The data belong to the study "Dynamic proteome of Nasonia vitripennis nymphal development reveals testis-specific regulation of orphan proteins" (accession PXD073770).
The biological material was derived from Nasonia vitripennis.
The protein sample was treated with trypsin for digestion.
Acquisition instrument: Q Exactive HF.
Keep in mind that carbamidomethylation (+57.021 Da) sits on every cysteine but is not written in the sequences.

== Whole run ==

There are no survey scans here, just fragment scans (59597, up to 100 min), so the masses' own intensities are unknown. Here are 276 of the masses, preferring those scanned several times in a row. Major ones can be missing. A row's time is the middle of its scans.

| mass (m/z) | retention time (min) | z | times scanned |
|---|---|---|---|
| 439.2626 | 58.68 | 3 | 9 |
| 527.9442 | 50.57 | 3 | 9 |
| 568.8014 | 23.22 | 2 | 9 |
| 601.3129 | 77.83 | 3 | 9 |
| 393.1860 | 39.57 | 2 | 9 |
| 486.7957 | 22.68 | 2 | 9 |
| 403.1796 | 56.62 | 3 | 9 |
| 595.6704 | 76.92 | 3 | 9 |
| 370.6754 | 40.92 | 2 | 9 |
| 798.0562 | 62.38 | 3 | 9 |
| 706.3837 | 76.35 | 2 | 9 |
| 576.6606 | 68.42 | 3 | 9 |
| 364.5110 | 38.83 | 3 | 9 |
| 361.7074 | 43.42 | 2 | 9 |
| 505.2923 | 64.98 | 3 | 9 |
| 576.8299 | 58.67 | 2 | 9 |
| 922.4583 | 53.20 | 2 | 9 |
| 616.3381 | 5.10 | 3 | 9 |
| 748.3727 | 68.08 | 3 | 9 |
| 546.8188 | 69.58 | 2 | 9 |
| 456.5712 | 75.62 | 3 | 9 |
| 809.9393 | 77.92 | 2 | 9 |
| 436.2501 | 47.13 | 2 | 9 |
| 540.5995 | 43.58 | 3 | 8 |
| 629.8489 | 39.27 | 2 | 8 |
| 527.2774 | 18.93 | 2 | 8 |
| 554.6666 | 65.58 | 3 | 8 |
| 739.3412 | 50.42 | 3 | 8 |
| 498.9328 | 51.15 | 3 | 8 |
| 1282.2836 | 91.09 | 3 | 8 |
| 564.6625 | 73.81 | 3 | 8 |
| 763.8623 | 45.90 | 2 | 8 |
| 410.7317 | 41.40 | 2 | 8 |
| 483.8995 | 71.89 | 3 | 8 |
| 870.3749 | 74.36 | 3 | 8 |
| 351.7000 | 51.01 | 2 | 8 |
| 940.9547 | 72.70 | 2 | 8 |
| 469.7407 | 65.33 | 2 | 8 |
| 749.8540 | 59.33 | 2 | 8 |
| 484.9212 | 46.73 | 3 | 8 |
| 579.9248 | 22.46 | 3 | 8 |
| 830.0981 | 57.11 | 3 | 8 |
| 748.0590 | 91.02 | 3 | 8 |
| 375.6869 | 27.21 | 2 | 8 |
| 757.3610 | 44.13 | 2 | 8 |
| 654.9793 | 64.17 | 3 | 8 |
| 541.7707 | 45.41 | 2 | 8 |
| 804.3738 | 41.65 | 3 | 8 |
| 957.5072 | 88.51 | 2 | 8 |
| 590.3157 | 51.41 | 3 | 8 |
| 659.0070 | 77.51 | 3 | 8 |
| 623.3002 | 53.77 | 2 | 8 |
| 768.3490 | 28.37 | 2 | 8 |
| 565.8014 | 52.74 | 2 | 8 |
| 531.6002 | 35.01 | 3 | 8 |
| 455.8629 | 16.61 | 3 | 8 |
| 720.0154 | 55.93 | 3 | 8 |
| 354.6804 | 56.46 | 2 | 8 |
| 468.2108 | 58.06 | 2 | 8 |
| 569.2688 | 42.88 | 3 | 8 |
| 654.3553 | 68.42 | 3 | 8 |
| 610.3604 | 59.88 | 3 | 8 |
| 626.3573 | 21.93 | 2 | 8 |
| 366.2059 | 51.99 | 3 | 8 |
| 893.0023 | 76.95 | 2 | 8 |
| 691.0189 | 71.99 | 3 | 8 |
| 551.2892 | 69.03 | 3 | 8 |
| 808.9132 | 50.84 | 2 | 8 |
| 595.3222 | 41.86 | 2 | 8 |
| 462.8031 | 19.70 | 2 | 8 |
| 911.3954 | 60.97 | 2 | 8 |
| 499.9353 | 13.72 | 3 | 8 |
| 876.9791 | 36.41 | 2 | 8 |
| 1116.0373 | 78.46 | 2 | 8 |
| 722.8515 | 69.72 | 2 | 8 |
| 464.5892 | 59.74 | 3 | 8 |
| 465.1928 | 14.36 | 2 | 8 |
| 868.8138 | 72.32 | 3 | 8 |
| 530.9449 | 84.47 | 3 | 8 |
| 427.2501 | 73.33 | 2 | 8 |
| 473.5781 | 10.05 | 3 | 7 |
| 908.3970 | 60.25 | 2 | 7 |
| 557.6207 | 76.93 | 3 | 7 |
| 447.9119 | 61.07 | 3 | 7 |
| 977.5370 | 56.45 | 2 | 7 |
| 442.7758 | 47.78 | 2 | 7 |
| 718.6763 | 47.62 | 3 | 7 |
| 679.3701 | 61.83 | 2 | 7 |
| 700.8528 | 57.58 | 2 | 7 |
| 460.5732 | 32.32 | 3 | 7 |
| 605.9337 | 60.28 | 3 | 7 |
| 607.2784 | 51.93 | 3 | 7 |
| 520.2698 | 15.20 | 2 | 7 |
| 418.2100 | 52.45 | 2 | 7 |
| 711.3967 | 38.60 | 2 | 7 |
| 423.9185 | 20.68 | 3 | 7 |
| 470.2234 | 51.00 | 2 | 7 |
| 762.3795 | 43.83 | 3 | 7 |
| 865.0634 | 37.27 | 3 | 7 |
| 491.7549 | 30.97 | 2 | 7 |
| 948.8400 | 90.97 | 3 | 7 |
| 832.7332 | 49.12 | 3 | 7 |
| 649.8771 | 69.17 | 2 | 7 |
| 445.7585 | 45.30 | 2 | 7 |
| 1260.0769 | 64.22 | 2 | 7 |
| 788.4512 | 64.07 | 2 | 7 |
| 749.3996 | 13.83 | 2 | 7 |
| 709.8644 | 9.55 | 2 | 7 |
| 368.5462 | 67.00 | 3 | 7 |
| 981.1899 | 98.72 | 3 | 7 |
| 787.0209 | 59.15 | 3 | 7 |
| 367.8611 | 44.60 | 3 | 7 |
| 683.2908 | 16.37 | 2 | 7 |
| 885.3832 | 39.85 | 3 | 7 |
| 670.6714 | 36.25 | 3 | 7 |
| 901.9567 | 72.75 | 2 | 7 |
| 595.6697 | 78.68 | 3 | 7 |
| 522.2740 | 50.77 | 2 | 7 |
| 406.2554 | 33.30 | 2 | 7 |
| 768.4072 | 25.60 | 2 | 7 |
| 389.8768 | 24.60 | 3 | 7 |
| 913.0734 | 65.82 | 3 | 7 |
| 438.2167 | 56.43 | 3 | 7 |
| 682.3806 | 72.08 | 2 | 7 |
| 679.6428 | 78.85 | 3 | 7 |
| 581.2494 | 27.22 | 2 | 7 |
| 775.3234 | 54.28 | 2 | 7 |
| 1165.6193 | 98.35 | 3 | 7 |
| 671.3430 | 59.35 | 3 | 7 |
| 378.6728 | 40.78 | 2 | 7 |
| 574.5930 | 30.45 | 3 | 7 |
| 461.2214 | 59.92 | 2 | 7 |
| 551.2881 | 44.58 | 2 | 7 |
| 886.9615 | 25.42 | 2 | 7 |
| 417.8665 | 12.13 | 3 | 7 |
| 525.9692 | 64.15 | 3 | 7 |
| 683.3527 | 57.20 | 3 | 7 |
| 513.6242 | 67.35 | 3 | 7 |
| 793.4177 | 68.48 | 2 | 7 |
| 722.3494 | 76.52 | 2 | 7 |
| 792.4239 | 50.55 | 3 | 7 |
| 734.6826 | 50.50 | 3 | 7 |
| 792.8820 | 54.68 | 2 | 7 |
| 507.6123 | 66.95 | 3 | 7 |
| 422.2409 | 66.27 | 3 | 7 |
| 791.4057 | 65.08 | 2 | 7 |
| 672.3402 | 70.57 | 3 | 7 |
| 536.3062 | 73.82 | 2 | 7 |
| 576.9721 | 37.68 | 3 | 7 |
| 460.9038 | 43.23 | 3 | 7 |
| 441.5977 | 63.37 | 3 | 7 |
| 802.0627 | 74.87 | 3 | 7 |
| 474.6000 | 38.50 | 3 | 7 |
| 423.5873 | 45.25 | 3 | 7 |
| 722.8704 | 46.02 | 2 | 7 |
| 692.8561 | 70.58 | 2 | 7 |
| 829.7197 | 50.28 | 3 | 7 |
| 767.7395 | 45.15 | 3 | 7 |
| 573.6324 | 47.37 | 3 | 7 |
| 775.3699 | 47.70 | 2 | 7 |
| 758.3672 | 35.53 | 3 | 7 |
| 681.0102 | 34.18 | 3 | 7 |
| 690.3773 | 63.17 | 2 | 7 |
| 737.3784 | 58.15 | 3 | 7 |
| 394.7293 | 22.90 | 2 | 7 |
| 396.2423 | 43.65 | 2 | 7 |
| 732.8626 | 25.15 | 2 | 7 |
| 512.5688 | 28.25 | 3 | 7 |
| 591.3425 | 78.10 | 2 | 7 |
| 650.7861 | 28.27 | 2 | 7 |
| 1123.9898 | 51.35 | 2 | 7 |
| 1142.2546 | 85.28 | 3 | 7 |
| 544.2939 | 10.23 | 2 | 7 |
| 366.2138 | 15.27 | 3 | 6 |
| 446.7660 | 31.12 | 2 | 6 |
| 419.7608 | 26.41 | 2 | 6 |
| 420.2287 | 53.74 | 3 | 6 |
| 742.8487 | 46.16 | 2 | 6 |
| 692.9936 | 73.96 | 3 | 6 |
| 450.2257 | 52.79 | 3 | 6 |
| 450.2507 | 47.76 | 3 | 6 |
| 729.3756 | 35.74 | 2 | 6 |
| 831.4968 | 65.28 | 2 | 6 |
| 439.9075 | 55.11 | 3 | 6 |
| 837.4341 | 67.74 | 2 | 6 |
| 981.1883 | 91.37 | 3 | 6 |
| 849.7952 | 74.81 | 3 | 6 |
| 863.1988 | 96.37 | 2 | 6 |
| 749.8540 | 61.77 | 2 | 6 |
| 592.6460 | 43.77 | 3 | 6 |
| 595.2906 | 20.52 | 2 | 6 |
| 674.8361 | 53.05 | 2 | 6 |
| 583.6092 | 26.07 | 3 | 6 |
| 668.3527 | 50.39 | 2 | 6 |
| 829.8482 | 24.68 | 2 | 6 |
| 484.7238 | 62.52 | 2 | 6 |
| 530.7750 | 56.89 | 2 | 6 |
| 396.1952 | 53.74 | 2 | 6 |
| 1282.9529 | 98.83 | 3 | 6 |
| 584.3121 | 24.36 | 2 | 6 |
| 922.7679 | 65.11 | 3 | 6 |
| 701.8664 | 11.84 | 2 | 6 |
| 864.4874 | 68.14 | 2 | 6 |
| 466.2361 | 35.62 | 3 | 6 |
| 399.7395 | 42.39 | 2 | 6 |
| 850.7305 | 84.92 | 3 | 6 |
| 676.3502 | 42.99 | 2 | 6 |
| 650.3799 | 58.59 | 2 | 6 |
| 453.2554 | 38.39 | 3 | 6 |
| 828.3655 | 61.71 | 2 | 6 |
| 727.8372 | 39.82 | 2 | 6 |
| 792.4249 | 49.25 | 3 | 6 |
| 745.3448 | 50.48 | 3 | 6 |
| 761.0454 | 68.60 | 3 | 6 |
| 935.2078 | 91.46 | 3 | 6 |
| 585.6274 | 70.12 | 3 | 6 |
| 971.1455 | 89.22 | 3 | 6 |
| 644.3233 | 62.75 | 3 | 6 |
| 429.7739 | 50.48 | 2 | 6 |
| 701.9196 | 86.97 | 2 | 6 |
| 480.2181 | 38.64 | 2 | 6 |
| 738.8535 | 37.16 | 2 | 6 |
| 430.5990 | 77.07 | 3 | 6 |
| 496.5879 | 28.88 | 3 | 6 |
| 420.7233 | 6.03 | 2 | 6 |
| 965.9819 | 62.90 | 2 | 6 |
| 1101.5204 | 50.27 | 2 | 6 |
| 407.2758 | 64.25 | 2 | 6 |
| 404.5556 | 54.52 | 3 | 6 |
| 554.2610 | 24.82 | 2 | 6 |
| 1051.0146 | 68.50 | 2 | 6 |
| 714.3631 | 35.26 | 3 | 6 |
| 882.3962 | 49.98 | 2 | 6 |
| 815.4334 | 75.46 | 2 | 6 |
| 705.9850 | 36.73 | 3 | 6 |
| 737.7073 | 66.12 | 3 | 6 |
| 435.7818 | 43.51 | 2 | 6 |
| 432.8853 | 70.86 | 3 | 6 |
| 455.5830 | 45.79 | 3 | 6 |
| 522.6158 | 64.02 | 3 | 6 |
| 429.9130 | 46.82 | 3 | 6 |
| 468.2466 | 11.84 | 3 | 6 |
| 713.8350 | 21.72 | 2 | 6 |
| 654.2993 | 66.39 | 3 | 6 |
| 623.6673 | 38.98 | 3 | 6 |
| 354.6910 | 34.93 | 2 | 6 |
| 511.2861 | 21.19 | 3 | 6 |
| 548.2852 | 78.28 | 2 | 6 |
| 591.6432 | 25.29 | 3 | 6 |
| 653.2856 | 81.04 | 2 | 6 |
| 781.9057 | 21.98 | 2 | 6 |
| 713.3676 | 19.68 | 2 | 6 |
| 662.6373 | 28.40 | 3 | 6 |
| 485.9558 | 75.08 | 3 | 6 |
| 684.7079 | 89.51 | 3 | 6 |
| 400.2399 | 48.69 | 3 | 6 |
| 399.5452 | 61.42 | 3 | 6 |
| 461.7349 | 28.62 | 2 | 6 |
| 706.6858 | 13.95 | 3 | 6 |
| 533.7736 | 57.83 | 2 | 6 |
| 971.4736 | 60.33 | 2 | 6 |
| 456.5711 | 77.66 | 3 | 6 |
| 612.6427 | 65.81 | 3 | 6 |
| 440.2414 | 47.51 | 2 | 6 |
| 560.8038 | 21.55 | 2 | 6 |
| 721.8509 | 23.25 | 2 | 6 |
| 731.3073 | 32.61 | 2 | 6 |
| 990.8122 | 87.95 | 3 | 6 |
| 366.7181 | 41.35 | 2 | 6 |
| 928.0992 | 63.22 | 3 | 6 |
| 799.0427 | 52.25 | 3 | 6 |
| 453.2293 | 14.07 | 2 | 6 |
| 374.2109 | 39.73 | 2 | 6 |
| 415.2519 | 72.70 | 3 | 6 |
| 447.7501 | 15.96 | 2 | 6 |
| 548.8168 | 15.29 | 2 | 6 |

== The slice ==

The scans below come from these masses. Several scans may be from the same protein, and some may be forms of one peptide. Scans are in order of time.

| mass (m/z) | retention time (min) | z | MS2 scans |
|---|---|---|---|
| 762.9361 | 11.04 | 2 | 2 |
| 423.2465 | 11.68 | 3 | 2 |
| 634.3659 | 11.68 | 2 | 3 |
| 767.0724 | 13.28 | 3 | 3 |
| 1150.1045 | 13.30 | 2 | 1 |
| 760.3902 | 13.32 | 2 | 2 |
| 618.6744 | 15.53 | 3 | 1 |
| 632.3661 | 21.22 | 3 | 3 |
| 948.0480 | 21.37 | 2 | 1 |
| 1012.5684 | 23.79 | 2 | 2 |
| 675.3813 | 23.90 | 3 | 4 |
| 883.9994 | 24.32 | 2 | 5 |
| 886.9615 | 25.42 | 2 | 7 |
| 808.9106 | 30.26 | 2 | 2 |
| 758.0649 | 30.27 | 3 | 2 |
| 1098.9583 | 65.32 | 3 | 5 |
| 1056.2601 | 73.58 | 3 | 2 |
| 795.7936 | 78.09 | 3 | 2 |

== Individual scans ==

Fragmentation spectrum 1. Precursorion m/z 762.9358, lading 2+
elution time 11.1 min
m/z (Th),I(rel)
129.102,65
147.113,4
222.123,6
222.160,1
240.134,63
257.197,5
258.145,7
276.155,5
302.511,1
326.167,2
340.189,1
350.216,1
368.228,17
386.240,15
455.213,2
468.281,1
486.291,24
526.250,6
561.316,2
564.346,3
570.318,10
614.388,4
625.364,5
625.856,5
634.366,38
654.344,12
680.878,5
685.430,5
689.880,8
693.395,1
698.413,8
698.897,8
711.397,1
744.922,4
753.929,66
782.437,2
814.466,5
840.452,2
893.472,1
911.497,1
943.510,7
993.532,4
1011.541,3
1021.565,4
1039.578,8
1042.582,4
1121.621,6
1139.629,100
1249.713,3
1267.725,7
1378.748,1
Fragment assignments:
  147.113 y1
  276.155 y2
  486.291 y4
  614.388 y5
  685.430 y6
  814.466 y7
  943.510 y8
  1042.582 y9
  1139.629 y10
  570.318 y10^2+
  1267.725 y11
  634.366 y11^2+
  698.413 y12^2+
  258.145 b2
  386.240 b3
  711.397 b6
  840.452 b7
  1039.578 b9
  1249.713 b11
  625.364 b11^2+
  1378.748 b12
  689.880 b12^2+
  129.102 y1-H2O
  468.281 y4-H2O
  1121.621 y10-H2O
  561.316 y10-H2O^2+
  625.856 y11-NH3^2+
  240.134 b2-H2O
  368.228 b3-H2O
  564.346 b5-H2O
  693.395 b6-H2O
  893.472 b8-H2O
  1021.565 b9-H2O
  680.878 b12-H2O^2+
  753.929 prec-H2O^2+
  257.197 internal KK
  340.189 internal PLE
  455.213 internal PVEE
  526.250 internal PVEEA
  654.344 internal PVEEAK
Leading candidate: EKKPVEEAKPLEK
Est. probability: 99%
From: Uncharacterized protein (A0A7M7IMA8)

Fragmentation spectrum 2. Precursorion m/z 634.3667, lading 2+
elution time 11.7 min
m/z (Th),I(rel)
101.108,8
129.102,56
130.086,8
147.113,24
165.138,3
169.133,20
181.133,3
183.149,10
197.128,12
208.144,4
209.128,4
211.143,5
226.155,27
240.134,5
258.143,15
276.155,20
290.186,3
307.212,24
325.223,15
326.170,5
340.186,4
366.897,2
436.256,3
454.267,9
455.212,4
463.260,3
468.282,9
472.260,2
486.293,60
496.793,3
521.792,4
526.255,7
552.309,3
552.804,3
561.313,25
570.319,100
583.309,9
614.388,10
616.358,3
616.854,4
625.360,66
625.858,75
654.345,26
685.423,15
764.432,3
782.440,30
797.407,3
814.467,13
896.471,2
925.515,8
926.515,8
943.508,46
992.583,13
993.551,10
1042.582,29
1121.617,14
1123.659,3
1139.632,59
Relative to scan 1, the neutral mass is about 257.14 Da lighter. The peaks in common include that scan's y4, y5, y6, y7, y8, y9, y10 and y10^2+. Shifted by that mass, divided by the ion's charge: scan 1's b6 to 454.267 (b4 here), b7 to 583.309 (b5 here), b9 to 782.440 (b7 here), b11 to 992.583 (b9 here), b11^2+ to 496.793 (b9^2+ here).
Fragment assignments:
  147.113 y1
  276.155 y2
  486.293 y4
  614.388 y5
  685.423 y6
  814.467 y7
  943.508 y8
  472.260 y8^2+
  1042.582 y9
  521.792 y9^2+
  1139.632 y10
  570.319 y10^2+
  226.155 b2
  325.223 b3
  454.267 b4
  583.309 b5
  654.345 b6
  782.440 b7
  992.583 b9
  496.793 b9^2+
  1121.617 b10
  561.313 b10^2+
  129.102 y1-H2O
  130.086 y1-NH3
  258.143 y2-H2O
  468.282 y4-H2O
  208.144 b2-H2O
  209.128 b2-NH3
  307.212 b3-H2O
  436.256 b4-H2O
  764.432 b7-H2O
  552.309 b10-H2O^2+
  552.804 b10-NH3^2+
  101.108 a1
  625.360 prec-H2O^2+
  625.858 prec-NH3^2+
  169.133 internal PV-CO
  183.149 internal PL-CO
  197.128 internal PV
  211.143 internal PL
  326.170 internal PVE
  340.186 internal PLE
  455.212 internal PVEE
  526.255 internal PVEEA
Leading candidate: KPVEEAKPLEK
Est. probability: 99%
From: Uncharacterized protein (A0A7M7IMA8)

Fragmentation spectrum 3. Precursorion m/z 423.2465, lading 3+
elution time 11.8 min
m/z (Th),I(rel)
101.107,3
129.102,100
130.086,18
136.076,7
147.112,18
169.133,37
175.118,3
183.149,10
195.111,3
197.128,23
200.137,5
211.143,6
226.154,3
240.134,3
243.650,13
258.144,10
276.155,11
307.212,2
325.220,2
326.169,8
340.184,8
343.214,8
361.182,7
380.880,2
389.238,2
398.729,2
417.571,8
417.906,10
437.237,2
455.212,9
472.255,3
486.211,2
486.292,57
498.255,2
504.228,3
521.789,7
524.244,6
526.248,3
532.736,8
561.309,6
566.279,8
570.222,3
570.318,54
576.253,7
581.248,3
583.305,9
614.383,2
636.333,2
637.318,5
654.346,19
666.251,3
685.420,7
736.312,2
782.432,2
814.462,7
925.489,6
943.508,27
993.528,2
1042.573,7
Same neutral mass as scan 2, in a different charge state and at about the same time. The peaks in common include scan 2's y5, y6, y7, y8, y8^2+, y9, y9^2+ and y10^2+.
Fragment assignments:
  147.112 y1
  276.155 y2
  389.238 y3
  486.292 y4
  243.650 y4^2+
  614.383 y5
  685.420 y6
  343.214 y6^2+
  814.462 y7
  943.508 y8
  472.255 y8^2+
  1042.573 y9
  521.789 y9^2+
  570.318 y10^2+
  226.154 b2
  325.220 b3
  583.305 b5
  654.346 b6
  782.432 b7
  561.309 b10^2+
  129.102 y1-H2O
  130.086 y1-NH3
  258.144 y2-H2O
  398.729 y7-H2O^2+
  925.489 y8-H2O
  307.212 b3-H2O
  437.237 b4-NH3
  566.279 b5-NH3
  636.333 b6-H2O
  637.318 b6-NH3
  101.107 a1
  417.571 prec-NH3^3+
  169.133 internal PV-CO
  183.149 internal PL-CO
  197.128 internal PV
  200.137 internal AK
  211.143 internal PL
  326.169 internal PVE
  340.184 internal PLE
  455.212 internal PVEE
  526.248 internal PVEEA
  417.906 prec-NH3^3+ iso1
Leading candidate: KPVEEAKPLEK
Est. probability: 99%
From: Uncharacterized protein (A0A7M7IMA8)

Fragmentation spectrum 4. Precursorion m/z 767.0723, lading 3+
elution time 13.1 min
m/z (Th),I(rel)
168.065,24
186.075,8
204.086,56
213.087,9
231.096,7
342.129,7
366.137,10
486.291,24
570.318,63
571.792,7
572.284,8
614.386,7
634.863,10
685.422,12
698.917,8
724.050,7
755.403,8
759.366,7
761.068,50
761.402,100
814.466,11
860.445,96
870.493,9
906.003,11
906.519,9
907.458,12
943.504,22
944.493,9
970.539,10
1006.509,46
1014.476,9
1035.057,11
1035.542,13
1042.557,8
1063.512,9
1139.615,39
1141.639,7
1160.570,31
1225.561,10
Relative to scan 1, this peptide measures about 774.34 Da heavier. Shared peaks include scan 1's y4, y5, y6, y7, y8, y10 and y10^2+. Moved by the same mass: scan 1's b3 to 1160.570 (b10 here).
Fragment assignments:
  486.291 y4
  614.386 y5
  685.422 y6
  814.466 y7
  943.504 y8
  1042.557 y9
  1139.615 y10
  570.318 y10^2+
  870.493 y15^2+
  906.003 y16^2+
  970.539 y17^2+
  1035.057 y18^2+
  724.050 y19^3+
  231.096 b2
  1160.570 b10
  907.458 b16^2+
  213.087 b2-H2O
  342.129 b3-H2O
  1014.476 b9-H2O
  571.792 b10-H2O^2+
  572.284 b10-NH3^2+
  761.068 prec-H2O^3+
  761.402 prec-NH3^3+
Leading candidate: ETEEASKEKKPVEEAKPLEK
Est. probability: 99%
From: Uncharacterized protein (A0A7M7IMA8)

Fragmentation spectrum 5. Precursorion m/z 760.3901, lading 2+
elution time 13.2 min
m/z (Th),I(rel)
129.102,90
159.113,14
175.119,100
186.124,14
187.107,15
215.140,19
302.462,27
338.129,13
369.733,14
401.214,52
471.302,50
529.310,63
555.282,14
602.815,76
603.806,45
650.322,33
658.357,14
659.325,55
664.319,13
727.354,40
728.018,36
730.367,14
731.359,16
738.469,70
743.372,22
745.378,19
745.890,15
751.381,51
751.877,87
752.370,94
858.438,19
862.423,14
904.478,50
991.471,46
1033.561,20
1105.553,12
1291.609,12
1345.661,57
Fragment assignments:
  175.119 y1
  401.214 y3
  529.310 y4
  658.357 y5
  858.438 y7
  187.107 b2
  338.129 b3
  862.423 b8
  991.471 b9
  1345.661 b12
  664.319 b12-H2O^2+
  159.113 a2
  751.381 prec-H2O^2+
  751.877 prec-NH3^2+
Leading candidate: SVEPVKAEEKPER + a sodium ion in place of a proton (+21.982 Da) (site open)
Est. probability: 90%
From: Uncharacterized protein (A0A7M7IMA8)

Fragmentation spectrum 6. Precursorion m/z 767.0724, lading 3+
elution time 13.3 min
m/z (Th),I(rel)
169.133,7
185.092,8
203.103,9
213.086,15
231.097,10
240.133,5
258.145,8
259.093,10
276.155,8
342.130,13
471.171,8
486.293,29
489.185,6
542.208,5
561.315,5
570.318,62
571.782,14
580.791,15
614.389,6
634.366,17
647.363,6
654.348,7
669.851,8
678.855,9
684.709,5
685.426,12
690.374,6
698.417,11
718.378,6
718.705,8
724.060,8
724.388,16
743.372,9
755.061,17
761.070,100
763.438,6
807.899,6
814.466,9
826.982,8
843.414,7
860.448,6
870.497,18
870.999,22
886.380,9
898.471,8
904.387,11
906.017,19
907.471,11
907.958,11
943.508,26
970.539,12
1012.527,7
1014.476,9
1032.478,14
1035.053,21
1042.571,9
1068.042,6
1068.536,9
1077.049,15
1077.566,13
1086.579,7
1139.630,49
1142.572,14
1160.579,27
The same precursor as scan 4 and at about the same time. The peaks in common include that scan's y9, y10, y10^2+, y15^2+, y16^2+, y17^2+, y18^2+ and y19^3+.
Fragment assignments:
  276.155 y2
  486.293 y4
  614.389 y5
  685.426 y6
  814.466 y7
  943.508 y8
  1042.571 y9
  1139.630 y10
  570.318 y10^2+
  634.366 y11^2+
  698.417 y12^2+
  826.982 y14^2+
  870.497 y15^2+
  906.017 y16^2+
  970.539 y17^2+
  647.363 y17^3+
  1035.053 y18^2+
  690.374 y18^3+
  724.060 y19^3+
  231.097 b2
  489.185 b4
  904.387 b8
  1032.478 b9
  1160.579 b10
  580.791 b10^2+
  678.855 b12^2+
  743.372 b13^2+
  807.899 b14^2+
  843.414 b15^2+
  907.471 b16^2+
  1012.527 b18^2+
  1077.049 b19^2+
  258.145 y2-H2O
  561.315 y10-H2O^2+
  213.086 b2-H2O
  342.130 b3-H2O
  471.171 b4-H2O
  542.208 b5-H2O
  886.380 b8-H2O
  1014.476 b9-H2O
  1142.572 b10-H2O
  571.782 b10-H2O^2+
  669.851 b12-H2O^2+
  1068.042 b19-H2O^2+
  1068.536 b19-NH3^2+
  203.103 a2
  761.070 prec-H2O^3+
  259.093 internal EE
  654.348 internal PVEEAK
  724.388 y19^3+ iso1
  870.999 y15^2+ iso1
Leading candidate: ETEEASKEKKPVEEAKPLEK
Est. probability: 99%
From: Uncharacterized protein (A0A7M7IMA8)

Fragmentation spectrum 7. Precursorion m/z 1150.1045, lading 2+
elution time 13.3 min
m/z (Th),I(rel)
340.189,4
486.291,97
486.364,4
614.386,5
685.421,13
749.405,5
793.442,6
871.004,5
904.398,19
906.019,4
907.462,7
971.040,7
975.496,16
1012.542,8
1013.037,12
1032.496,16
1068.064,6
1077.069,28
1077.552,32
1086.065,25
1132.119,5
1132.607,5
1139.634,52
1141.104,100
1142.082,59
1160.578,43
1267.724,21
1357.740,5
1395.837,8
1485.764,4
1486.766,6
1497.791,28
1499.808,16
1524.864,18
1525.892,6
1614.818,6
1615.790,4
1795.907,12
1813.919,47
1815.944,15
The same neutral mass as scan 4, in a different charge state and at about the same time. Shared peaks include that scan's b10, b16^2+, y4, y5, y6, y10 and y16^2+.
Fragment assignments:
  486.291 y4
  614.386 y5
  685.421 y6
  1139.634 y10
  1267.724 y11
  1395.837 y12
  1524.864 y13
  906.019 y16^2+
  904.398 b8
  1032.496 b9
  1160.578 b10
  1485.764 b13
  1614.818 b14
  1813.919 b16
  907.462 b16^2+
  1012.542 b18^2+
  1077.069 b19^2+
  1795.907 b16-H2O
  1068.064 b19-H2O^2+
  1141.104 prec-H2O^2+
  340.189 internal PLE
  1013.037 b18^2+ iso1
  1486.766 b13 iso1
Leading candidate: ETEEASKEKKPVEEAKPLEK
Est. probability: 99%
From: Uncharacterized protein (A0A7M7IMA8)

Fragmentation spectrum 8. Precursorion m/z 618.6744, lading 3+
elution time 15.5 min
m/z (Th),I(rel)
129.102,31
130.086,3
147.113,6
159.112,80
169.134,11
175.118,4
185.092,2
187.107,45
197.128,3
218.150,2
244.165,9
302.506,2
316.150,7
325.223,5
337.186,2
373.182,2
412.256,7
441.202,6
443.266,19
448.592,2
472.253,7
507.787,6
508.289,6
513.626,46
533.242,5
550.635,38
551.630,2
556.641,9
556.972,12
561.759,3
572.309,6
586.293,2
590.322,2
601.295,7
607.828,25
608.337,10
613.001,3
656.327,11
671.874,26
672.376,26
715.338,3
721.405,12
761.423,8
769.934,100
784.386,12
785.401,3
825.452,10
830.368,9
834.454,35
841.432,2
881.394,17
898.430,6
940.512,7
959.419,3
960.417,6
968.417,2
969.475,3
Fragment assignments:
  175.118 y1
  443.266 y7^2+
  507.787 y8^2+
  572.309 y9^2+
  607.828 y10^2+
  671.874 y11^2+
  721.405 y12^2+
  769.934 y13^2+
  513.626 y13^3+
  834.454 y14^2+
  556.641 y14^3+
  187.107 b2
  316.150 b3
  761.423 y13-NH3^2+
  825.452 y14-H2O^2+
  159.112 a2
  613.001 prec-NH3^3+
  169.134 internal PV-CO
  197.128 internal PV
  325.223 internal PVK
  508.289 y8^2+ iso1
  556.972 y14^3+ iso1
  672.376 y11^2+ iso1
Leading candidate: SVEPVKAEEKPERVTR
Est. probability: 99%
From: Uncharacterized protein (A0A7M7IMA8)

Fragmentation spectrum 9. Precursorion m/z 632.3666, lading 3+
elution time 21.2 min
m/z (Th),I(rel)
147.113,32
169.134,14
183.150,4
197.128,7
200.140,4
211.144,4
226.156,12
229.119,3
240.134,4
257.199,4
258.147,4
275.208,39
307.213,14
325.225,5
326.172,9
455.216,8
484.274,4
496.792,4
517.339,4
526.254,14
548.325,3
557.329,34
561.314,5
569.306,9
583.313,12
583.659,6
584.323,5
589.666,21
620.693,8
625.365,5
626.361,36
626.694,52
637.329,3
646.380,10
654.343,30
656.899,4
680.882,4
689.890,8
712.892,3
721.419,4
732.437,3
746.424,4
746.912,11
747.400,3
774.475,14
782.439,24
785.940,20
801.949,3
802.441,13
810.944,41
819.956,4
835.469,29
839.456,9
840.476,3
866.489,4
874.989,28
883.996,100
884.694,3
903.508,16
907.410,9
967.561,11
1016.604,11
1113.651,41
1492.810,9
Against scan 2, the neutral mass is about 627.36 Da heavier. The peaks in common include scan 2's b2, b3, b5, b6, b7, b9^2+, b10^2+ and y1. Shifted by that mass, divided by the ion's charge: that scan's y2 to 903.508 (y7 here), y4 to 1113.651 (y9 here), y8^2+ to 785.940 (y13^2+ here), y9^2+ to 835.469 (y14^2+ here), y10^2+ to 883.996 (y15^2+ here).
Fragment assignments:
  147.113 y1
  275.208 y2
  517.339 y4
  646.380 y5
  774.475 y6
  903.508 y7
  1016.604 y8
  1113.651 y9
  557.329 y9^2+
  656.899 y11^2+
  721.419 y12^2+
  785.940 y13^2+
  835.469 y14^2+
  883.996 y15^2+
  589.666 y15^3+
  226.156 b2
  325.225 b3
  583.313 b5
  654.343 b6
  782.439 b7
  496.792 b9^2+
  561.314 b10^2+
  625.365 b11^2+
  689.890 b12^2+
  746.424 b13^2+
  810.944 b14^2+
  874.989 b15^2+
  257.199 y2-H2O
  548.325 y9-H2O^2+
  712.892 y12-NH3^2+
  307.213 b3-H2O
  637.329 b6-NH3
  680.882 b12-H2O^2+
  801.949 b14-H2O^2+
  802.441 b14-NH3^2+
  866.489 b15-NH3^2+
  626.361 prec-H2O^3+
  626.694 prec-NH3^3+
  169.134 internal PV-CO
  183.150 internal PL-CO
  197.128 internal PV
  200.140 internal AK
  211.144 internal PL
  229.119 internal VE
  240.134 internal EK-H2O
  258.147 internal EK
  326.172 internal PVE
  455.216 internal PVEE
  526.254 internal PVEEA
Leading candidate: KPVEEAKPLEKELEKK
Est. probability: 99%
From: Uncharacterized protein (A0A7M7IMA8)

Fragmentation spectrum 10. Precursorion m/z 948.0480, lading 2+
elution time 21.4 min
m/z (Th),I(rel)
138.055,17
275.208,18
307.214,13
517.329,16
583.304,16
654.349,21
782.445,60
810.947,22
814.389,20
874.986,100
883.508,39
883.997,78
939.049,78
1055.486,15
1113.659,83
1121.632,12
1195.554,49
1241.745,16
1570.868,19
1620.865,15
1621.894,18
Same neutral mass as scan 9, in a different charge state and at about the same time. Recurring here: scan 9's b6, b7, b14^2+, b15^2+, y2, y4, y9 and y15^2+.
Fragment assignments:
  275.208 y2
  517.329 y4
  1113.659 y9
  1241.745 y10
  1570.868 y13
  883.997 y15^2+
  583.304 b5
  654.349 b6
  782.445 b7
  1121.632 b10
  1620.865 b14
  810.947 b14^2+
  874.986 b15^2+
  307.214 b3-H2O
  939.049 prec-H2O^2+
Leading candidate: KPVEEAKPLEKELEKK
Est. probability: 99%
From: Uncharacterized protein (A0A7M7IMA8)

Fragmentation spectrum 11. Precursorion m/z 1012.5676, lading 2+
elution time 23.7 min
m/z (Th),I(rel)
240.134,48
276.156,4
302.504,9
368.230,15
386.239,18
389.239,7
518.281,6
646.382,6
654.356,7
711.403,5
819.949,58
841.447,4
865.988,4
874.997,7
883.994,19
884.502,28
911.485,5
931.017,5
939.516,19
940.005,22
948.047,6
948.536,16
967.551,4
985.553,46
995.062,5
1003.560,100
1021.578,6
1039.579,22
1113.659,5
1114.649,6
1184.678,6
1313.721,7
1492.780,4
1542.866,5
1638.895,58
Compared with scan 1, the neutral mass is about 499.26 Da heavier. Recurring here: scan 1's b3, b6, b9 and y2. Moved by the same mass, divided by the ion's charge: that scan's b11^2+ to 874.997 (b15^2+ here), b12^2+ to 939.516 (b16^2+ here), y1 to 646.382 (y5 here), y4 to 985.553 (y8 here), y5 to 1113.659 (y9 here).
Fragment assignments:
  276.156 y2
  389.239 y3
  518.281 y4
  646.382 y5
  985.553 y8
  1113.659 y9
  1184.678 y10
  1313.721 y11
  1638.895 y14
  819.949 y14^2+
  883.994 y15^2+
  948.047 y16^2+
  386.239 b3
  711.403 b6
  911.485 b8
  1039.579 b9
  874.997 b15^2+
  939.516 b16^2+
  967.551 y8-H2O
  240.134 b2-H2O
  368.230 b3-H2O
  1021.578 b9-H2O
  865.988 b15-H2O^2+
  1003.560 prec-H2O^2+
  884.502 y15^2+ iso1
Leading candidate: EKKPVEEAKPLEKELEK
Est. probability: 99%
From: Uncharacterized protein (A0A7M7IMA8)

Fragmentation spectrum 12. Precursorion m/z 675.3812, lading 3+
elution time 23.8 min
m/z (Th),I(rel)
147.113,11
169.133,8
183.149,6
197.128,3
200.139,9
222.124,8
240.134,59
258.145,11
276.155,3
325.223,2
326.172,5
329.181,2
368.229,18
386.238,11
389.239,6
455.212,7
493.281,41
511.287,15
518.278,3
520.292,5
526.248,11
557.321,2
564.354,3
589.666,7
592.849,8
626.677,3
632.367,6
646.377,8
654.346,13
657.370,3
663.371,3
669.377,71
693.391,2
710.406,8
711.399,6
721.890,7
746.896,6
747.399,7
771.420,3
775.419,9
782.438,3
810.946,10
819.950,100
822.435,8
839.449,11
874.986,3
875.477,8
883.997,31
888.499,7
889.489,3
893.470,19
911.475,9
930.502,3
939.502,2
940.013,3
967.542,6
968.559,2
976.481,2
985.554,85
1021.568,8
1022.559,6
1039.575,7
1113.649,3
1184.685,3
The same neutral mass as scan 11, at another charge and at about the same time. Recurring here: that scan's y3, y4, y5, y8, y9, y10, y14^2+ and y15^2+.
Fragment assignments:
  147.113 y1
  276.155 y2
  389.239 y3
  518.278 y4
  646.377 y5
  775.419 y6
  888.499 y7
  985.554 y8
  493.281 y8^2+
  1113.649 y9
  557.321 y9^2+
  1184.685 y10
  592.849 y10^2+
  657.370 y11^2+
  721.890 y12^2+
  771.420 y13^2+
  819.950 y14^2+
  883.997 y15^2+
  589.666 y15^3+
  632.367 y16^3+
  258.145 b2
  386.238 b3
  711.399 b6
  911.475 b8
  1039.575 b9
  520.292 b9^2+
  874.986 b15^2+
  939.502 b16^2+
  967.542 y8-H2O
  810.946 y14-H2O^2+
  875.477 y15-NH3^2+
  240.134 b2-H2O
  368.229 b3-H2O
  564.354 b5-H2O
  693.391 b6-H2O
  822.435 b7-H2O
  893.470 b8-H2O
  1021.568 b9-H2O
  1022.559 b9-NH3
  511.287 b9-H2O^2+
  930.502 b16-H2O^2+
  669.377 prec-H2O^3+
  169.133 internal PV-CO
  197.128 internal PV
  200.139 internal AK
  325.223 internal KPV
  326.172 internal PVE
  329.181 internal EAK
  455.212 internal PVEE
  526.248 internal PVEEA
  654.346 internal PVEEAK
  710.406 internal PLEKEL
Leading candidate: EKKPVEEAKPLEKELEK
Est. probability: 99%
From: Uncharacterized protein (A0A7M7IMA8)

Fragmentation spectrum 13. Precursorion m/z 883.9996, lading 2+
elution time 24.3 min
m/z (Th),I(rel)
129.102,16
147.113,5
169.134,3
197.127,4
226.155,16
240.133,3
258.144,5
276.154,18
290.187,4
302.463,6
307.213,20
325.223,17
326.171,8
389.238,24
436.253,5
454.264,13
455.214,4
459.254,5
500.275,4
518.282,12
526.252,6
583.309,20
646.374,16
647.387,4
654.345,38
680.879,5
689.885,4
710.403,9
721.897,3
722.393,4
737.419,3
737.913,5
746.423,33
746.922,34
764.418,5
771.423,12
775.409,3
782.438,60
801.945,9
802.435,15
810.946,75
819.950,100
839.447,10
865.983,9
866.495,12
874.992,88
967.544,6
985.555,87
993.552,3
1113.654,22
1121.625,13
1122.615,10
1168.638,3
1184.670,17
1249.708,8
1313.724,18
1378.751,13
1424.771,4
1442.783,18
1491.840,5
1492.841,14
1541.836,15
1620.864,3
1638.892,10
Against scan 9, this peptide measures about 128.09 Da lighter. Shared peaks include scan 9's b3, b5, b6, b7, b12^2+, b13^2+, b14^2+ and y1. Shifted by that mass: that scan's y4 to 389.238 (y3 here), y5 to 518.282 (y4 here), y6 to 646.374 (y5 here), y7 to 775.409 (y6 here), y9 to 985.555 (y8 here).
Fragment assignments:
  147.113 y1
  276.154 y2
  389.238 y3
  518.282 y4
  646.374 y5
  775.409 y6
  985.555 y8
  1113.654 y9
  1184.670 y10
  1313.724 y11
  1442.783 y12
  721.897 y12^2+
  1541.836 y13
  771.423 y13^2+
  1638.892 y14
  819.950 y14^2+
  226.155 b2
  325.223 b3
  454.264 b4
  583.309 b5
  654.345 b6
  782.438 b7
  1121.625 b10
  1249.708 b11
  1378.751 b12
  689.885 b12^2+
  1491.840 b13
  746.423 b13^2+
  1620.864 b14
  810.946 b14^2+
  129.102 y1-H2O
  258.144 y2-H2O
  500.275 y4-H2O
  967.544 y8-H2O
  1424.771 y12-H2O
  307.213 b3-H2O
  436.253 b4-H2O
  764.418 b7-H2O
  680.879 b12-H2O^2+
  737.419 b13-H2O^2+
  737.913 b13-NH3^2+
  801.945 b14-H2O^2+
  802.435 b14-NH3^2+
  874.992 prec-H2O^2+
  169.134 internal PV-CO
  197.127 internal PV
  326.171 internal PVE
  455.214 internal PVEE
  526.252 internal PVEEA
  710.403 internal PLEKEL
  722.393 y12^2+ iso1
  746.922 b13^2+ iso1
Leading candidate: KPVEEAKPLEKELEK
Est. probability: 99%
From: Uncharacterized protein (A0A7M7IMA8)

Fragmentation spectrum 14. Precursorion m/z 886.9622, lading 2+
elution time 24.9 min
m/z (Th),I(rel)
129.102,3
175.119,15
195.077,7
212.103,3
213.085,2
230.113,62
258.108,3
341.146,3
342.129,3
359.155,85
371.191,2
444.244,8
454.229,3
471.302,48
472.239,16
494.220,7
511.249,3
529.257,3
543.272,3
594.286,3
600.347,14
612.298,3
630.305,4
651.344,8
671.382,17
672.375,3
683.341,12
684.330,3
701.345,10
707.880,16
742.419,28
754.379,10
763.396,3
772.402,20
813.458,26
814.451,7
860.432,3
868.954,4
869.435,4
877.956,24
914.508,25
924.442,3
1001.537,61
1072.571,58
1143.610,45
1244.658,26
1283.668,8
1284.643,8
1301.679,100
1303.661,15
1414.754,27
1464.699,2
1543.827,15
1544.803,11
Fragment assignments:
  175.119 y1
  471.302 y4
  600.347 y5
  671.382 y6
  742.419 y7
  813.458 y8
  914.508 y9
  1001.537 y10
  1072.571 y11
  1143.610 y12
  1244.658 y13
  1301.679 y14
  651.344 y14^2+
  1414.754 y15
  707.880 y15^2+
  772.402 y16^2+
  230.113 b2
  359.155 b3
  472.239 b4
  529.257 b5
  630.305 b6
  701.345 b7
  1283.668 y14-H2O
  1284.643 y14-NH3
  763.396 y16-H2O^2+
  212.103 b2-H2O
  213.085 b2-NH3
  341.146 b3-H2O
  342.129 b3-NH3
  454.229 b4-H2O
  511.249 b5-H2O
  612.298 b6-H2O
  683.341 b7-H2O
  444.244 a4
  877.956 prec-H2O^2+
  258.108 internal QE
  371.191 internal QEI
Leading candidate: TQEIGTAASTAAAEPAKR
Est. probability: 99%
From: Uncharacterized protein (A0A7M7IMA8)

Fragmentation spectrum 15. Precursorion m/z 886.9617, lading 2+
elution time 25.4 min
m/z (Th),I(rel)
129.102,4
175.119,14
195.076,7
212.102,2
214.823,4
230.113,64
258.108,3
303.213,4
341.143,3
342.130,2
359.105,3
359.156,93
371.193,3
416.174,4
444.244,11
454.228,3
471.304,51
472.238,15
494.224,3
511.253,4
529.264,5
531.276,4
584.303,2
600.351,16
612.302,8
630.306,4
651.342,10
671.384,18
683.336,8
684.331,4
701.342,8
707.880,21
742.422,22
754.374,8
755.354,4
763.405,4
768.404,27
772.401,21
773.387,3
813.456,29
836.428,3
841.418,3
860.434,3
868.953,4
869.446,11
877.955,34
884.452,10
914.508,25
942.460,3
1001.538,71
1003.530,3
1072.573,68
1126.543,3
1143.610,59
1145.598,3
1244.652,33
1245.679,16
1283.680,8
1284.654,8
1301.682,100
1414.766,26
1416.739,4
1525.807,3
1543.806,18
The same precursor as scan 14. The peaks in common include that scan's y11, y12, y13, y14, y14^2+, y15, y15^2+ and y16^2+.
Fragment assignments:
  175.119 y1
  303.213 y2
  471.304 y4
  600.351 y5
  671.384 y6
  742.422 y7
  813.456 y8
  914.508 y9
  1001.538 y10
  1072.573 y11
  1143.610 y12
  1244.652 y13
  1301.682 y14
  651.342 y14^2+
  1414.766 y15
  707.880 y15^2+
  1543.806 y16
  772.401 y16^2+
  836.428 y17^2+
  230.113 b2
  359.156 b3
  472.238 b4
  529.264 b5
  630.306 b6
  701.342 b7
  1283.680 y14-H2O
  1284.654 y14-NH3
  1525.807 y16-H2O
  763.405 y16-H2O^2+
  212.102 b2-H2O
  341.143 b3-H2O
  342.130 b3-NH3
  454.228 b4-H2O
  511.253 b5-H2O
  612.302 b6-H2O
  683.336 b7-H2O
  754.374 b8-H2O
  755.354 b8-NH3
  942.460 b10-H2O
  444.244 a4
  877.955 prec-H2O^2+
  258.108 internal QE
  371.193 internal QEI
Leading candidate: TQEIGTAASTAAAEPAKR
Est. probability: 99%
From: Uncharacterized protein (A0A7M7IMA8)

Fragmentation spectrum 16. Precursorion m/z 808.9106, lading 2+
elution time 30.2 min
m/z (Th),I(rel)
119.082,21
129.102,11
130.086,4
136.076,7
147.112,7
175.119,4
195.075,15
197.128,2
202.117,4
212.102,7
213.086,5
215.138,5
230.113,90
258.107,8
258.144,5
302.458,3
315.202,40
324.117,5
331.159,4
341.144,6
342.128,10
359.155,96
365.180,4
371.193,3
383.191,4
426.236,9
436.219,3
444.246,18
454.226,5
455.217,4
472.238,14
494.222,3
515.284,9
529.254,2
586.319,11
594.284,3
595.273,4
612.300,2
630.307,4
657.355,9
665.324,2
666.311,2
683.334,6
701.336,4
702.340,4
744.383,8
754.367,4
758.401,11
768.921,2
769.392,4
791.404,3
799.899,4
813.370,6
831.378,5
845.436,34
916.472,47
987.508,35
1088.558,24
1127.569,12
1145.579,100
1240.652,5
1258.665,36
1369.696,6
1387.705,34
Against scan 15, the neutral mass is about 156.10 Da lighter. The peaks in common include scan 15's b2, b3, b4 and b6. Moved by the same mass: scan 15's y2 to 147.112 (y1 here), y4 to 315.202 (y3 here), y5 to 444.246 (y4 here), y6 to 515.284 (y5 here), y7 to 586.319 (y6 here).
Fragment assignments:
  147.112 y1
  315.202 y3
  444.246 y4
  515.284 y5
  586.319 y6
  657.355 y7
  758.401 y8
  845.436 y9
  916.472 y10
  987.508 y11
  1088.558 y12
  1145.579 y13
  1258.665 y14
  1387.705 y15
  230.113 b2
  359.155 b3
  472.238 b4
  630.307 b6
  129.102 y1-H2O
  130.086 y1-NH3
  426.236 y4-H2O
  371.193 y8-NH3^2+
  1127.569 y13-H2O
  1240.652 y14-H2O
  1369.696 y15-H2O
  212.102 b2-H2O
  213.086 b2-NH3
  341.144 b3-H2O
  342.128 b3-NH3
  454.226 b4-H2O
  455.217 b4-NH3
  612.300 b6-H2O
  683.334 b7-H2O
  754.367 b8-H2O
  202.117 a2
  331.159 a3
  799.899 prec-H2O^2+
  258.107 internal QE
Leading candidate: TQEIGTAASTAAAEPAK
Est. probability: 99%
From: Uncharacterized protein (A0A7M7IMA8)

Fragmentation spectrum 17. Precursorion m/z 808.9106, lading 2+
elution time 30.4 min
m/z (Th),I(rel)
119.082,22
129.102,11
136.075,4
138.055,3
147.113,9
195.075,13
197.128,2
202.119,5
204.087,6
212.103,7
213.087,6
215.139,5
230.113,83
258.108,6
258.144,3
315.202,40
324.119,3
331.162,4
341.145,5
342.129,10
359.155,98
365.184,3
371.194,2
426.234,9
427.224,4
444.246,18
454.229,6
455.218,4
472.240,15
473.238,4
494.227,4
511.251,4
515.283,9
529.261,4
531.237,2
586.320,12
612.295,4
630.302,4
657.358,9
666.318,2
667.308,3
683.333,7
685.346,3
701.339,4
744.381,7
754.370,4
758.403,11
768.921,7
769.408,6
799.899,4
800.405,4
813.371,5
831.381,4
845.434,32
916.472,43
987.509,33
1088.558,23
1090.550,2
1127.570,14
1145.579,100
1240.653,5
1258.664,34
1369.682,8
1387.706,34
Same precursor as scan 16 and at about the same time. Recurring here: scan 16's y8, y9, y10, y11, y12, y13, y14 and y15.
Fragment assignments:
  147.113 y1
  315.202 y3
  444.246 y4
  515.283 y5
  586.320 y6
  657.358 y7
  758.403 y8
  845.434 y9
  916.472 y10
  987.509 y11
  1088.558 y12
  1145.579 y13
  1258.664 y14
  1387.706 y15
  230.113 b2
  359.155 b3
  472.240 b4
  529.261 b5
  630.302 b6
  701.339 b7
  129.102 y1-H2O
  426.234 y4-H2O
  371.194 y8-NH3^2+
  1127.570 y13-H2O
  1240.653 y14-H2O
  685.346 y15-H2O^2+
  212.103 b2-H2O
  213.087 b2-NH3
  341.145 b3-H2O
  342.129 b3-NH3
  454.229 b4-H2O
  455.218 b4-NH3
  511.251 b5-H2O
  612.295 b6-H2O
  683.333 b7-H2O
  754.370 b8-H2O
  202.119 a2
  331.162 a3
  799.899 prec-H2O^2+
  258.108 internal QE
  800.405 prec-H2O^2+ iso1
Leading candidate: TQEIGTAASTAAAEPAK
Est. probability: 99%
From: Uncharacterized protein (A0A7M7IMA8)

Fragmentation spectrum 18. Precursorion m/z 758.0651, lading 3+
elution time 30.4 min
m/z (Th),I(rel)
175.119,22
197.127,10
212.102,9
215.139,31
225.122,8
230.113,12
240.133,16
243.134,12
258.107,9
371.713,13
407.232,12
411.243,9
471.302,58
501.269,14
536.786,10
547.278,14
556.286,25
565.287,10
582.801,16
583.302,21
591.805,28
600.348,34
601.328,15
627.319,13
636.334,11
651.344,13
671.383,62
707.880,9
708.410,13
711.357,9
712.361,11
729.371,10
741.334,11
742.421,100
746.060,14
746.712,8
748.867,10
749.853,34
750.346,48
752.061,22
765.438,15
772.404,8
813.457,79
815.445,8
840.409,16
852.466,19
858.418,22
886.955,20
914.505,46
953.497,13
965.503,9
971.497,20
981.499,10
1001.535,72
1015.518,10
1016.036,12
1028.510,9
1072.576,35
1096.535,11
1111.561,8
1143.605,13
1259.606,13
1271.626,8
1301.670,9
Relative to scan 14, the neutral mass is about 499.26 Da heavier. Shared peaks include that scan's y9, y10, y11, y12, y14, y14^2+, y15^2+ and y16^2+. Moved by the same mass: that scan's b2 to 729.371 (b6 here), b3 to 858.418 (b7 here), b4 to 971.497 (b8 here), b5 to 1028.510 (b9 here).
Fragment assignments:
  175.119 y1
  471.302 y4
  600.348 y5
  671.383 y6
  742.421 y7
  371.713 y7^2+
  813.457 y8
  407.232 y8^2+
  914.505 y9
  1001.535 y10
  501.269 y10^2+
  1072.576 y11
  536.786 y11^2+
  1143.605 y12
  1301.670 y14
  651.344 y14^2+
  707.880 y15^2+
  772.404 y16^2+
  886.955 y18^2+
  1015.518 y20^2+
  243.134 b2
  601.328 b5
  729.371 b6
  858.418 b7
  971.497 b8
  1028.510 b9
  565.287 b10^2+
  1271.626 b12
  636.334 b12^2+
  225.122 b2-H2O
  583.302 b5-H2O
  711.357 b6-H2O
  712.361 b6-NH3
  840.409 b7-H2O
  953.497 b8-H2O
  1111.561 b10-H2O
  556.286 b10-H2O^2+
  591.805 b11-H2O^2+
  627.319 b12-H2O^2+
  215.139 a2
  752.061 prec-H2O^3+
  212.102 internal TQ-H2O
  230.113 internal TQ
Leading candidate: EIEKTQEIGTAASTAAAEPAKR
Est. probability: 99%
From: Uncharacterized protein (A0A7M7IMA8)
Probably co-isolated: QEYDESGPSIVHR/2 at m/z 758.86, with b2 258.107, y3 411.243, y6 708.410, y7 765.438, y8 852.466, y10 1096.535, y11 1259.606

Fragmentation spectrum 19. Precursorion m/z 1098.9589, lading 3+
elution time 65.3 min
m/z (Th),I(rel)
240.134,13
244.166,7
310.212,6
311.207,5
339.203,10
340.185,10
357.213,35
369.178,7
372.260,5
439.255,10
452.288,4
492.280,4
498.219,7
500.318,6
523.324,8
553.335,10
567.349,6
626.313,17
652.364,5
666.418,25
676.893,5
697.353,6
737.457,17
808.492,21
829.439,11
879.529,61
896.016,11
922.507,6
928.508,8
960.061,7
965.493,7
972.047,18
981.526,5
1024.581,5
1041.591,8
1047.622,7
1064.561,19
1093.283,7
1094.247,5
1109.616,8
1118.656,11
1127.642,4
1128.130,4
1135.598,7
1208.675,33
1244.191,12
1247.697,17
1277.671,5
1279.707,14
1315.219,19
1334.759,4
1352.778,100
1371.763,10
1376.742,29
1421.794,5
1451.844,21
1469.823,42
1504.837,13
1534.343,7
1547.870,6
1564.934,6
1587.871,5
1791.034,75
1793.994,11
Fragment assignments:
  244.166 y2
  372.260 y3
  500.318 y4
  829.439 y7
  928.508 y8
  1041.591 y9
  1352.778 y12
  676.893 y12^2+
  1451.844 y13
  1564.934 y14
  1791.034 y16
  896.016 y16^2+
  960.061 y17^2+
  1024.581 y18^2+
  1208.675 y22^2+
  1244.191 y23^2+
  1279.707 y24^2+
  1315.219 y25^2+
  1371.763 y26^2+
  1469.823 y28^2+
  1534.343 y29^2+
  357.213 b3
  553.335 b5
  666.418 b6
  737.457 b7
  808.492 b8
  879.529 b9
  1047.622 b11
  1118.656 b12
  1247.697 b13
  1376.742 b14
  1504.837 b15
  922.507 b18^2+
  972.047 b19^2+
  1127.642 b22^2+
  1334.759 y12-H2O
  339.203 b3-H2O
  340.185 b3-NH3
  1093.283 prec-NH3^3+
  240.134 internal AAP
  310.212 internal PVI
  369.178 internal PAAE
  439.255 internal EPVI
  452.288 internal PVIAA
  498.219 internal PAAEE
  523.324 internal PVIAAA
  626.313 internal PAAEEK
Leading candidate: KVEPVIAAAPAAEEKPEIVPTLLVAEEQKPK
Est. probability: 99%
From: Uncharacterized protein (A0A7M7IMA8)

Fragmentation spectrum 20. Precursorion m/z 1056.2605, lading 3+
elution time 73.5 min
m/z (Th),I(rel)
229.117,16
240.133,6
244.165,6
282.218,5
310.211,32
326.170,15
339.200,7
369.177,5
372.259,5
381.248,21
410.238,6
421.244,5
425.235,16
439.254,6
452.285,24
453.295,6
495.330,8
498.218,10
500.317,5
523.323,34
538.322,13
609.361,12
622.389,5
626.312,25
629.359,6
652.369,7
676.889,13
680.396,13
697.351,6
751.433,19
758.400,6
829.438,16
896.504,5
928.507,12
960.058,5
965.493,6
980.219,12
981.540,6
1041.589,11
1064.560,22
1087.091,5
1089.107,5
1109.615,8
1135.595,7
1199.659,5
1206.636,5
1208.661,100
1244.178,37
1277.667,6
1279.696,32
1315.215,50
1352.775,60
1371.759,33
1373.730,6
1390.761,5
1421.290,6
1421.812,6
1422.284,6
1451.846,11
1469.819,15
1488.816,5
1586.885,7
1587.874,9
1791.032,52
Against scan 19, the neutral mass is about 128.10 Da lighter. Shared peaks include scan 19's y16, y17^2+, y22^2+, y23^2+, y24^2+, y25^2+, y26^2+ and y28^2+. Moved by the same mass: that scan's b3 to 229.117 (b2 here), b5 to 425.235 (b4 here), b6 to 538.322 (b5 here), b7 to 609.361 (b6 here), b8 to 680.396 (b7 here).
Fragment assignments:
  244.165 y2
  372.259 y3
  500.317 y4
  629.359 y5
  758.400 y6
  829.438 y7
  928.507 y8
  1041.589 y9
  1352.775 y12
  676.889 y12^2+
  1451.846 y13
  1791.032 y16
  960.058 y17^2+
  1089.107 y19^2+
  1208.661 y22^2+
  1244.178 y23^2+
  1279.696 y24^2+
  1315.215 y25^2+
  1371.759 y26^2+
  1421.290 y27^2+
  1469.819 y28^2+
  980.219 y28^3+
  229.117 b2
  326.170 b3
  425.235 b4
  538.322 b5
  609.361 b6
  680.396 b7
  751.433 b8
  1199.659 y22-H2O^2+
  240.133 internal AAP
  310.211 internal PVI
  369.177 internal PAAE
  381.248 internal PVIA
  439.254 internal EPVI
  452.285 internal PVIAA
  498.218 internal PAAEE
  523.323 internal PVIAAA
  626.312 internal PAAEEK
Leading candidate: VEPVIAAAPAAEEKPEIVPTLLVAEEQKPK
Est. probability: 99%
From: Uncharacterized protein (A0A7M7IMA8)

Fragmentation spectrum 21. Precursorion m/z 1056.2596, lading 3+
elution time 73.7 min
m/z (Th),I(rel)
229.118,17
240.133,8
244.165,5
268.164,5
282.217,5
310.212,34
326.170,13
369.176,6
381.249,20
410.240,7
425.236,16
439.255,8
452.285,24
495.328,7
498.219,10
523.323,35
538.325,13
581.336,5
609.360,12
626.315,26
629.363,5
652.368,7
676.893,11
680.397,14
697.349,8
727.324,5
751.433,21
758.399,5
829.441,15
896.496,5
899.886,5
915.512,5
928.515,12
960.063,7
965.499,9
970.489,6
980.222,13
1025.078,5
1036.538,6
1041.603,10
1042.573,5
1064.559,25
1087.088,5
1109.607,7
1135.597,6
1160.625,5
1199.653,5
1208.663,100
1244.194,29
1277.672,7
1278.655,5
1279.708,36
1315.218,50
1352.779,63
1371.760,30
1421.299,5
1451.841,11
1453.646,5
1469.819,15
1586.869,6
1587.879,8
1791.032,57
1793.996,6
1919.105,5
The same precursor as scan 20 and at about the same time. Shared peaks include scan 20's y22^2+, y23^2+, y24^2+, y25^2+, y26^2+, y27^2+, y28^2+ and y28^3+.
Fragment assignments:
  244.165 y2
  629.363 y5
  758.399 y6
  829.441 y7
  928.515 y8
  1041.603 y9
  1352.779 y12
  676.893 y12^2+
  1451.841 y13
  1791.032 y16
  1919.105 y17
  960.063 y17^2+
  1208.663 y22^2+
  1244.194 y23^2+
  1279.708 y24^2+
  1315.218 y25^2+
  1371.760 y26^2+
  1421.299 y27^2+
  1469.819 y28^2+
  980.222 y28^3+
  229.118 b2
  326.170 b3
  425.236 b4
  538.325 b5
  609.360 b6
  680.397 b7
  751.433 b8
  1199.653 y22-H2O^2+
  240.133 internal AAP
  310.212 internal PVI
  369.176 internal PAAE
  381.249 internal PVIA
  439.255 internal EPVI
  452.285 internal PVIAA
  498.219 internal PAAEE
  523.323 internal PVIAAA
  626.315 internal PAAEEK
Leading candidate: VEPVIAAAPAAEEKPEIVPTLLVAEEQKPK
Est. probability: 99%
From: Uncharacterized protein (A0A7M7IMA8)

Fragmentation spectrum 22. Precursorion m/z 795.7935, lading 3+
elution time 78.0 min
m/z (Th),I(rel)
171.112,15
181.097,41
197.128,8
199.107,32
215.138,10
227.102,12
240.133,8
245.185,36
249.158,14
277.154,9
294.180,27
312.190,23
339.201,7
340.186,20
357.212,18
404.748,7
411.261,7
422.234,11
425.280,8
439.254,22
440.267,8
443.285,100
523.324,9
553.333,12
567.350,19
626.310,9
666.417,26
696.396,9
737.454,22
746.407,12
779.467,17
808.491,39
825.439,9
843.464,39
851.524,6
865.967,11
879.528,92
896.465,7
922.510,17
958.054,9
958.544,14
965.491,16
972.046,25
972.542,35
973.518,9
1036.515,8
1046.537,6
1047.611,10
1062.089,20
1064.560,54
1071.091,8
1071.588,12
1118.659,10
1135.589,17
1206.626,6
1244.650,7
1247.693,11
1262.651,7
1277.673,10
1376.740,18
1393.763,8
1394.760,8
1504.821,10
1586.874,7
Relative to scan 19, this peptide measures about 909.50 Da lighter. The peaks in common include that scan's b9, b11, b12, b13, b14, b15, b18^2+ and b19^2+. Moved by the same mass: scan 19's y12 to 443.285 (y4 here).
Fragment assignments:
  245.185 y2
  443.285 y4
  357.212 b3
  553.333 b5
  666.417 b6
  737.454 b7
  808.491 b8
  404.748 b8^2+
  879.528 b9
  440.267 b9^2+
  1047.611 b11
  1118.659 b12
  1247.693 b13
  1376.740 b14
  1504.821 b15
  865.967 b17^2+
  922.510 b18^2+
  972.046 b19^2+
  1071.091 b21^2+
  696.396 y13-H2O^2+
  339.201 b3-H2O
  340.186 b3-NH3
  1062.089 b21-H2O^2+
  171.112 internal PT-CO
  181.097 internal PT-H2O
  197.128 internal PV
  199.107 internal PT
  215.138 internal TL
  227.102 internal EP
  240.133 internal AAP
  294.180 internal PTL-H2O
  312.190 internal PTL
  411.261 internal IVPT
  439.254 internal EPVI
  523.324 internal PVIAAA
  626.310 internal PAAEEK
  972.542 b19^2+ iso1
  1071.588 b21^2+ iso1
Leading candidate: KVEPVIAAAPAAEEKPEIVPTLL
Est. probability: 99%
From: Uncharacterized protein (A0A7M7IMA8)

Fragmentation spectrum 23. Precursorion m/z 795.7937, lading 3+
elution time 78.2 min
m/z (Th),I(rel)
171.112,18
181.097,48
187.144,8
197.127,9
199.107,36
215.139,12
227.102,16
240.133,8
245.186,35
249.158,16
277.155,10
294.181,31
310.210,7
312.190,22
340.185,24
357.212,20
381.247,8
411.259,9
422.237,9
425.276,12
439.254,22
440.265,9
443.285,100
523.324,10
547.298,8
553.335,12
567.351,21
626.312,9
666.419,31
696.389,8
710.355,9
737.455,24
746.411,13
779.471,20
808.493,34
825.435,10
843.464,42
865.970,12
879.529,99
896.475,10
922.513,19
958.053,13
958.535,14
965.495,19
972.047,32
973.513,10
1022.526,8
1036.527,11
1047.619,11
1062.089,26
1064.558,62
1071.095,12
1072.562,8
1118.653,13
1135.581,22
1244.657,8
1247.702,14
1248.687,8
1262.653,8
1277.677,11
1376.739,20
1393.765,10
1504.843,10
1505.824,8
Same precursor as scan 22 and at about the same time. Shared peaks include that scan's b14, b15, b17^2+, b18^2+, b19^2+, b21^2+, y2 and y4.
Fragment assignments:
  245.186 y2
  443.285 y4
  357.212 b3
  553.335 b5
  666.419 b6
  737.455 b7
  808.493 b8
  879.529 b9
  440.265 b9^2+
  1047.619 b11
  1118.653 b12
  1247.702 b13
  1376.739 b14
  1504.843 b15
  865.970 b17^2+
  922.513 b18^2+
  972.047 b19^2+
  1071.095 b21^2+
  425.276 y4-H2O
  696.389 y13-H2O^2+
  340.185 b3-NH3
  1062.089 b21-H2O^2+
  171.112 internal PT-CO
  181.097 internal PT-H2O
  187.144 internal TL-CO
  197.127 internal PV
  199.107 internal PT
  215.139 internal TL
  227.102 internal EP
  240.133 internal AAP
  294.181 internal PTL-H2O
  310.210 internal PVI
  312.190 internal PTL
  381.247 internal PVIA
  411.259 internal IVPT
  439.254 internal EPVI
  523.324 internal PVIAAA
  626.312 internal PAAEEK
Leading candidate: KVEPVIAAAPAAEEKPEIVPTLL
Est. probability: 99%
From: Uncharacterized protein (A0A7M7IMA8)

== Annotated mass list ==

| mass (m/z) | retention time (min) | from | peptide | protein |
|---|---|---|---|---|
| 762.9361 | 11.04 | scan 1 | EKKPVEEAKPLEK | Uncharacterized protein (A0A7M7IMA8) |
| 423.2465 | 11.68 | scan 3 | KPVEEAKPLEK | Uncharacterized protein (A0A7M7IMA8) |
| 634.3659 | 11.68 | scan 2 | KPVEEAKPLEK | Uncharacterized protein (A0A7M7IMA8) |
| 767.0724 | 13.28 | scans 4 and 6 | ETEEASKEKKPVEEAKPLEK | Uncharacterized protein (A0A7M7IMA8) |
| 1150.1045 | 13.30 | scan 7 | ETEEASKEKKPVEEAKPLEK | Uncharacterized protein (A0A7M7IMA8) |
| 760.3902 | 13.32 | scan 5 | SVEPVKAEEKPER, carrying a sodium ion in place of a proton (+21.982 Da) at an undetermined site | Uncharacterized protein (A0A7M7IMA8) |
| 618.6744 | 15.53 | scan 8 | SVEPVKAEEKPERVTR | Uncharacterized protein (A0A7M7IMA8) |
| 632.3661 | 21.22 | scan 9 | KPVEEAKPLEKELEKK | Uncharacterized protein (A0A7M7IMA8) |
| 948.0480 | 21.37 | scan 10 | KPVEEAKPLEKELEKK | Uncharacterized protein (A0A7M7IMA8) |
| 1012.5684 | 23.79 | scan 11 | EKKPVEEAKPLEKELEK | Uncharacterized protein (A0A7M7IMA8) |
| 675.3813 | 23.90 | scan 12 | EKKPVEEAKPLEKELEK | Uncharacterized protein (A0A7M7IMA8) |
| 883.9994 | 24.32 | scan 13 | KPVEEAKPLEKELEK | Uncharacterized protein (A0A7M7IMA8) |
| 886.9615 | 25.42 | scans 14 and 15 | TQEIGTAASTAAAEPAKR | Uncharacterized protein (A0A7M7IMA8) |
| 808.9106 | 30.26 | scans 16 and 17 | TQEIGTAASTAAAEPAK | Uncharacterized protein (A0A7M7IMA8) |
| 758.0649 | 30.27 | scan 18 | EIEKTQEIGTAASTAAAEPAKR | Uncharacterized protein (A0A7M7IMA8) |
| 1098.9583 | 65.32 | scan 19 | KVEPVIAAAPAAEEKPEIVPTLLVAEEQKPK | Uncharacterized protein (A0A7M7IMA8) |
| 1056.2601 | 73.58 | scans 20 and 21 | VEPVIAAAPAAEEKPEIVPTLLVAEEQKPK | Uncharacterized protein (A0A7M7IMA8) |
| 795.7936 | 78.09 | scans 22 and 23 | KVEPVIAAAPAAEEKPEIVPTLL | Uncharacterized protein (A0A7M7IMA8) |

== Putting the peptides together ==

- Scans 1, 2, 3, 4, 5, 6, 7, 8, 9, 10, 11, 12, 13, 14, 15, 16, 17, 18, 19, 20, 21, 22 and 23: 14 peptides of Uncharacterized protein (A0A7M7IMA8). These scans cover residues 201-271 and 297-318 of its 524 residues.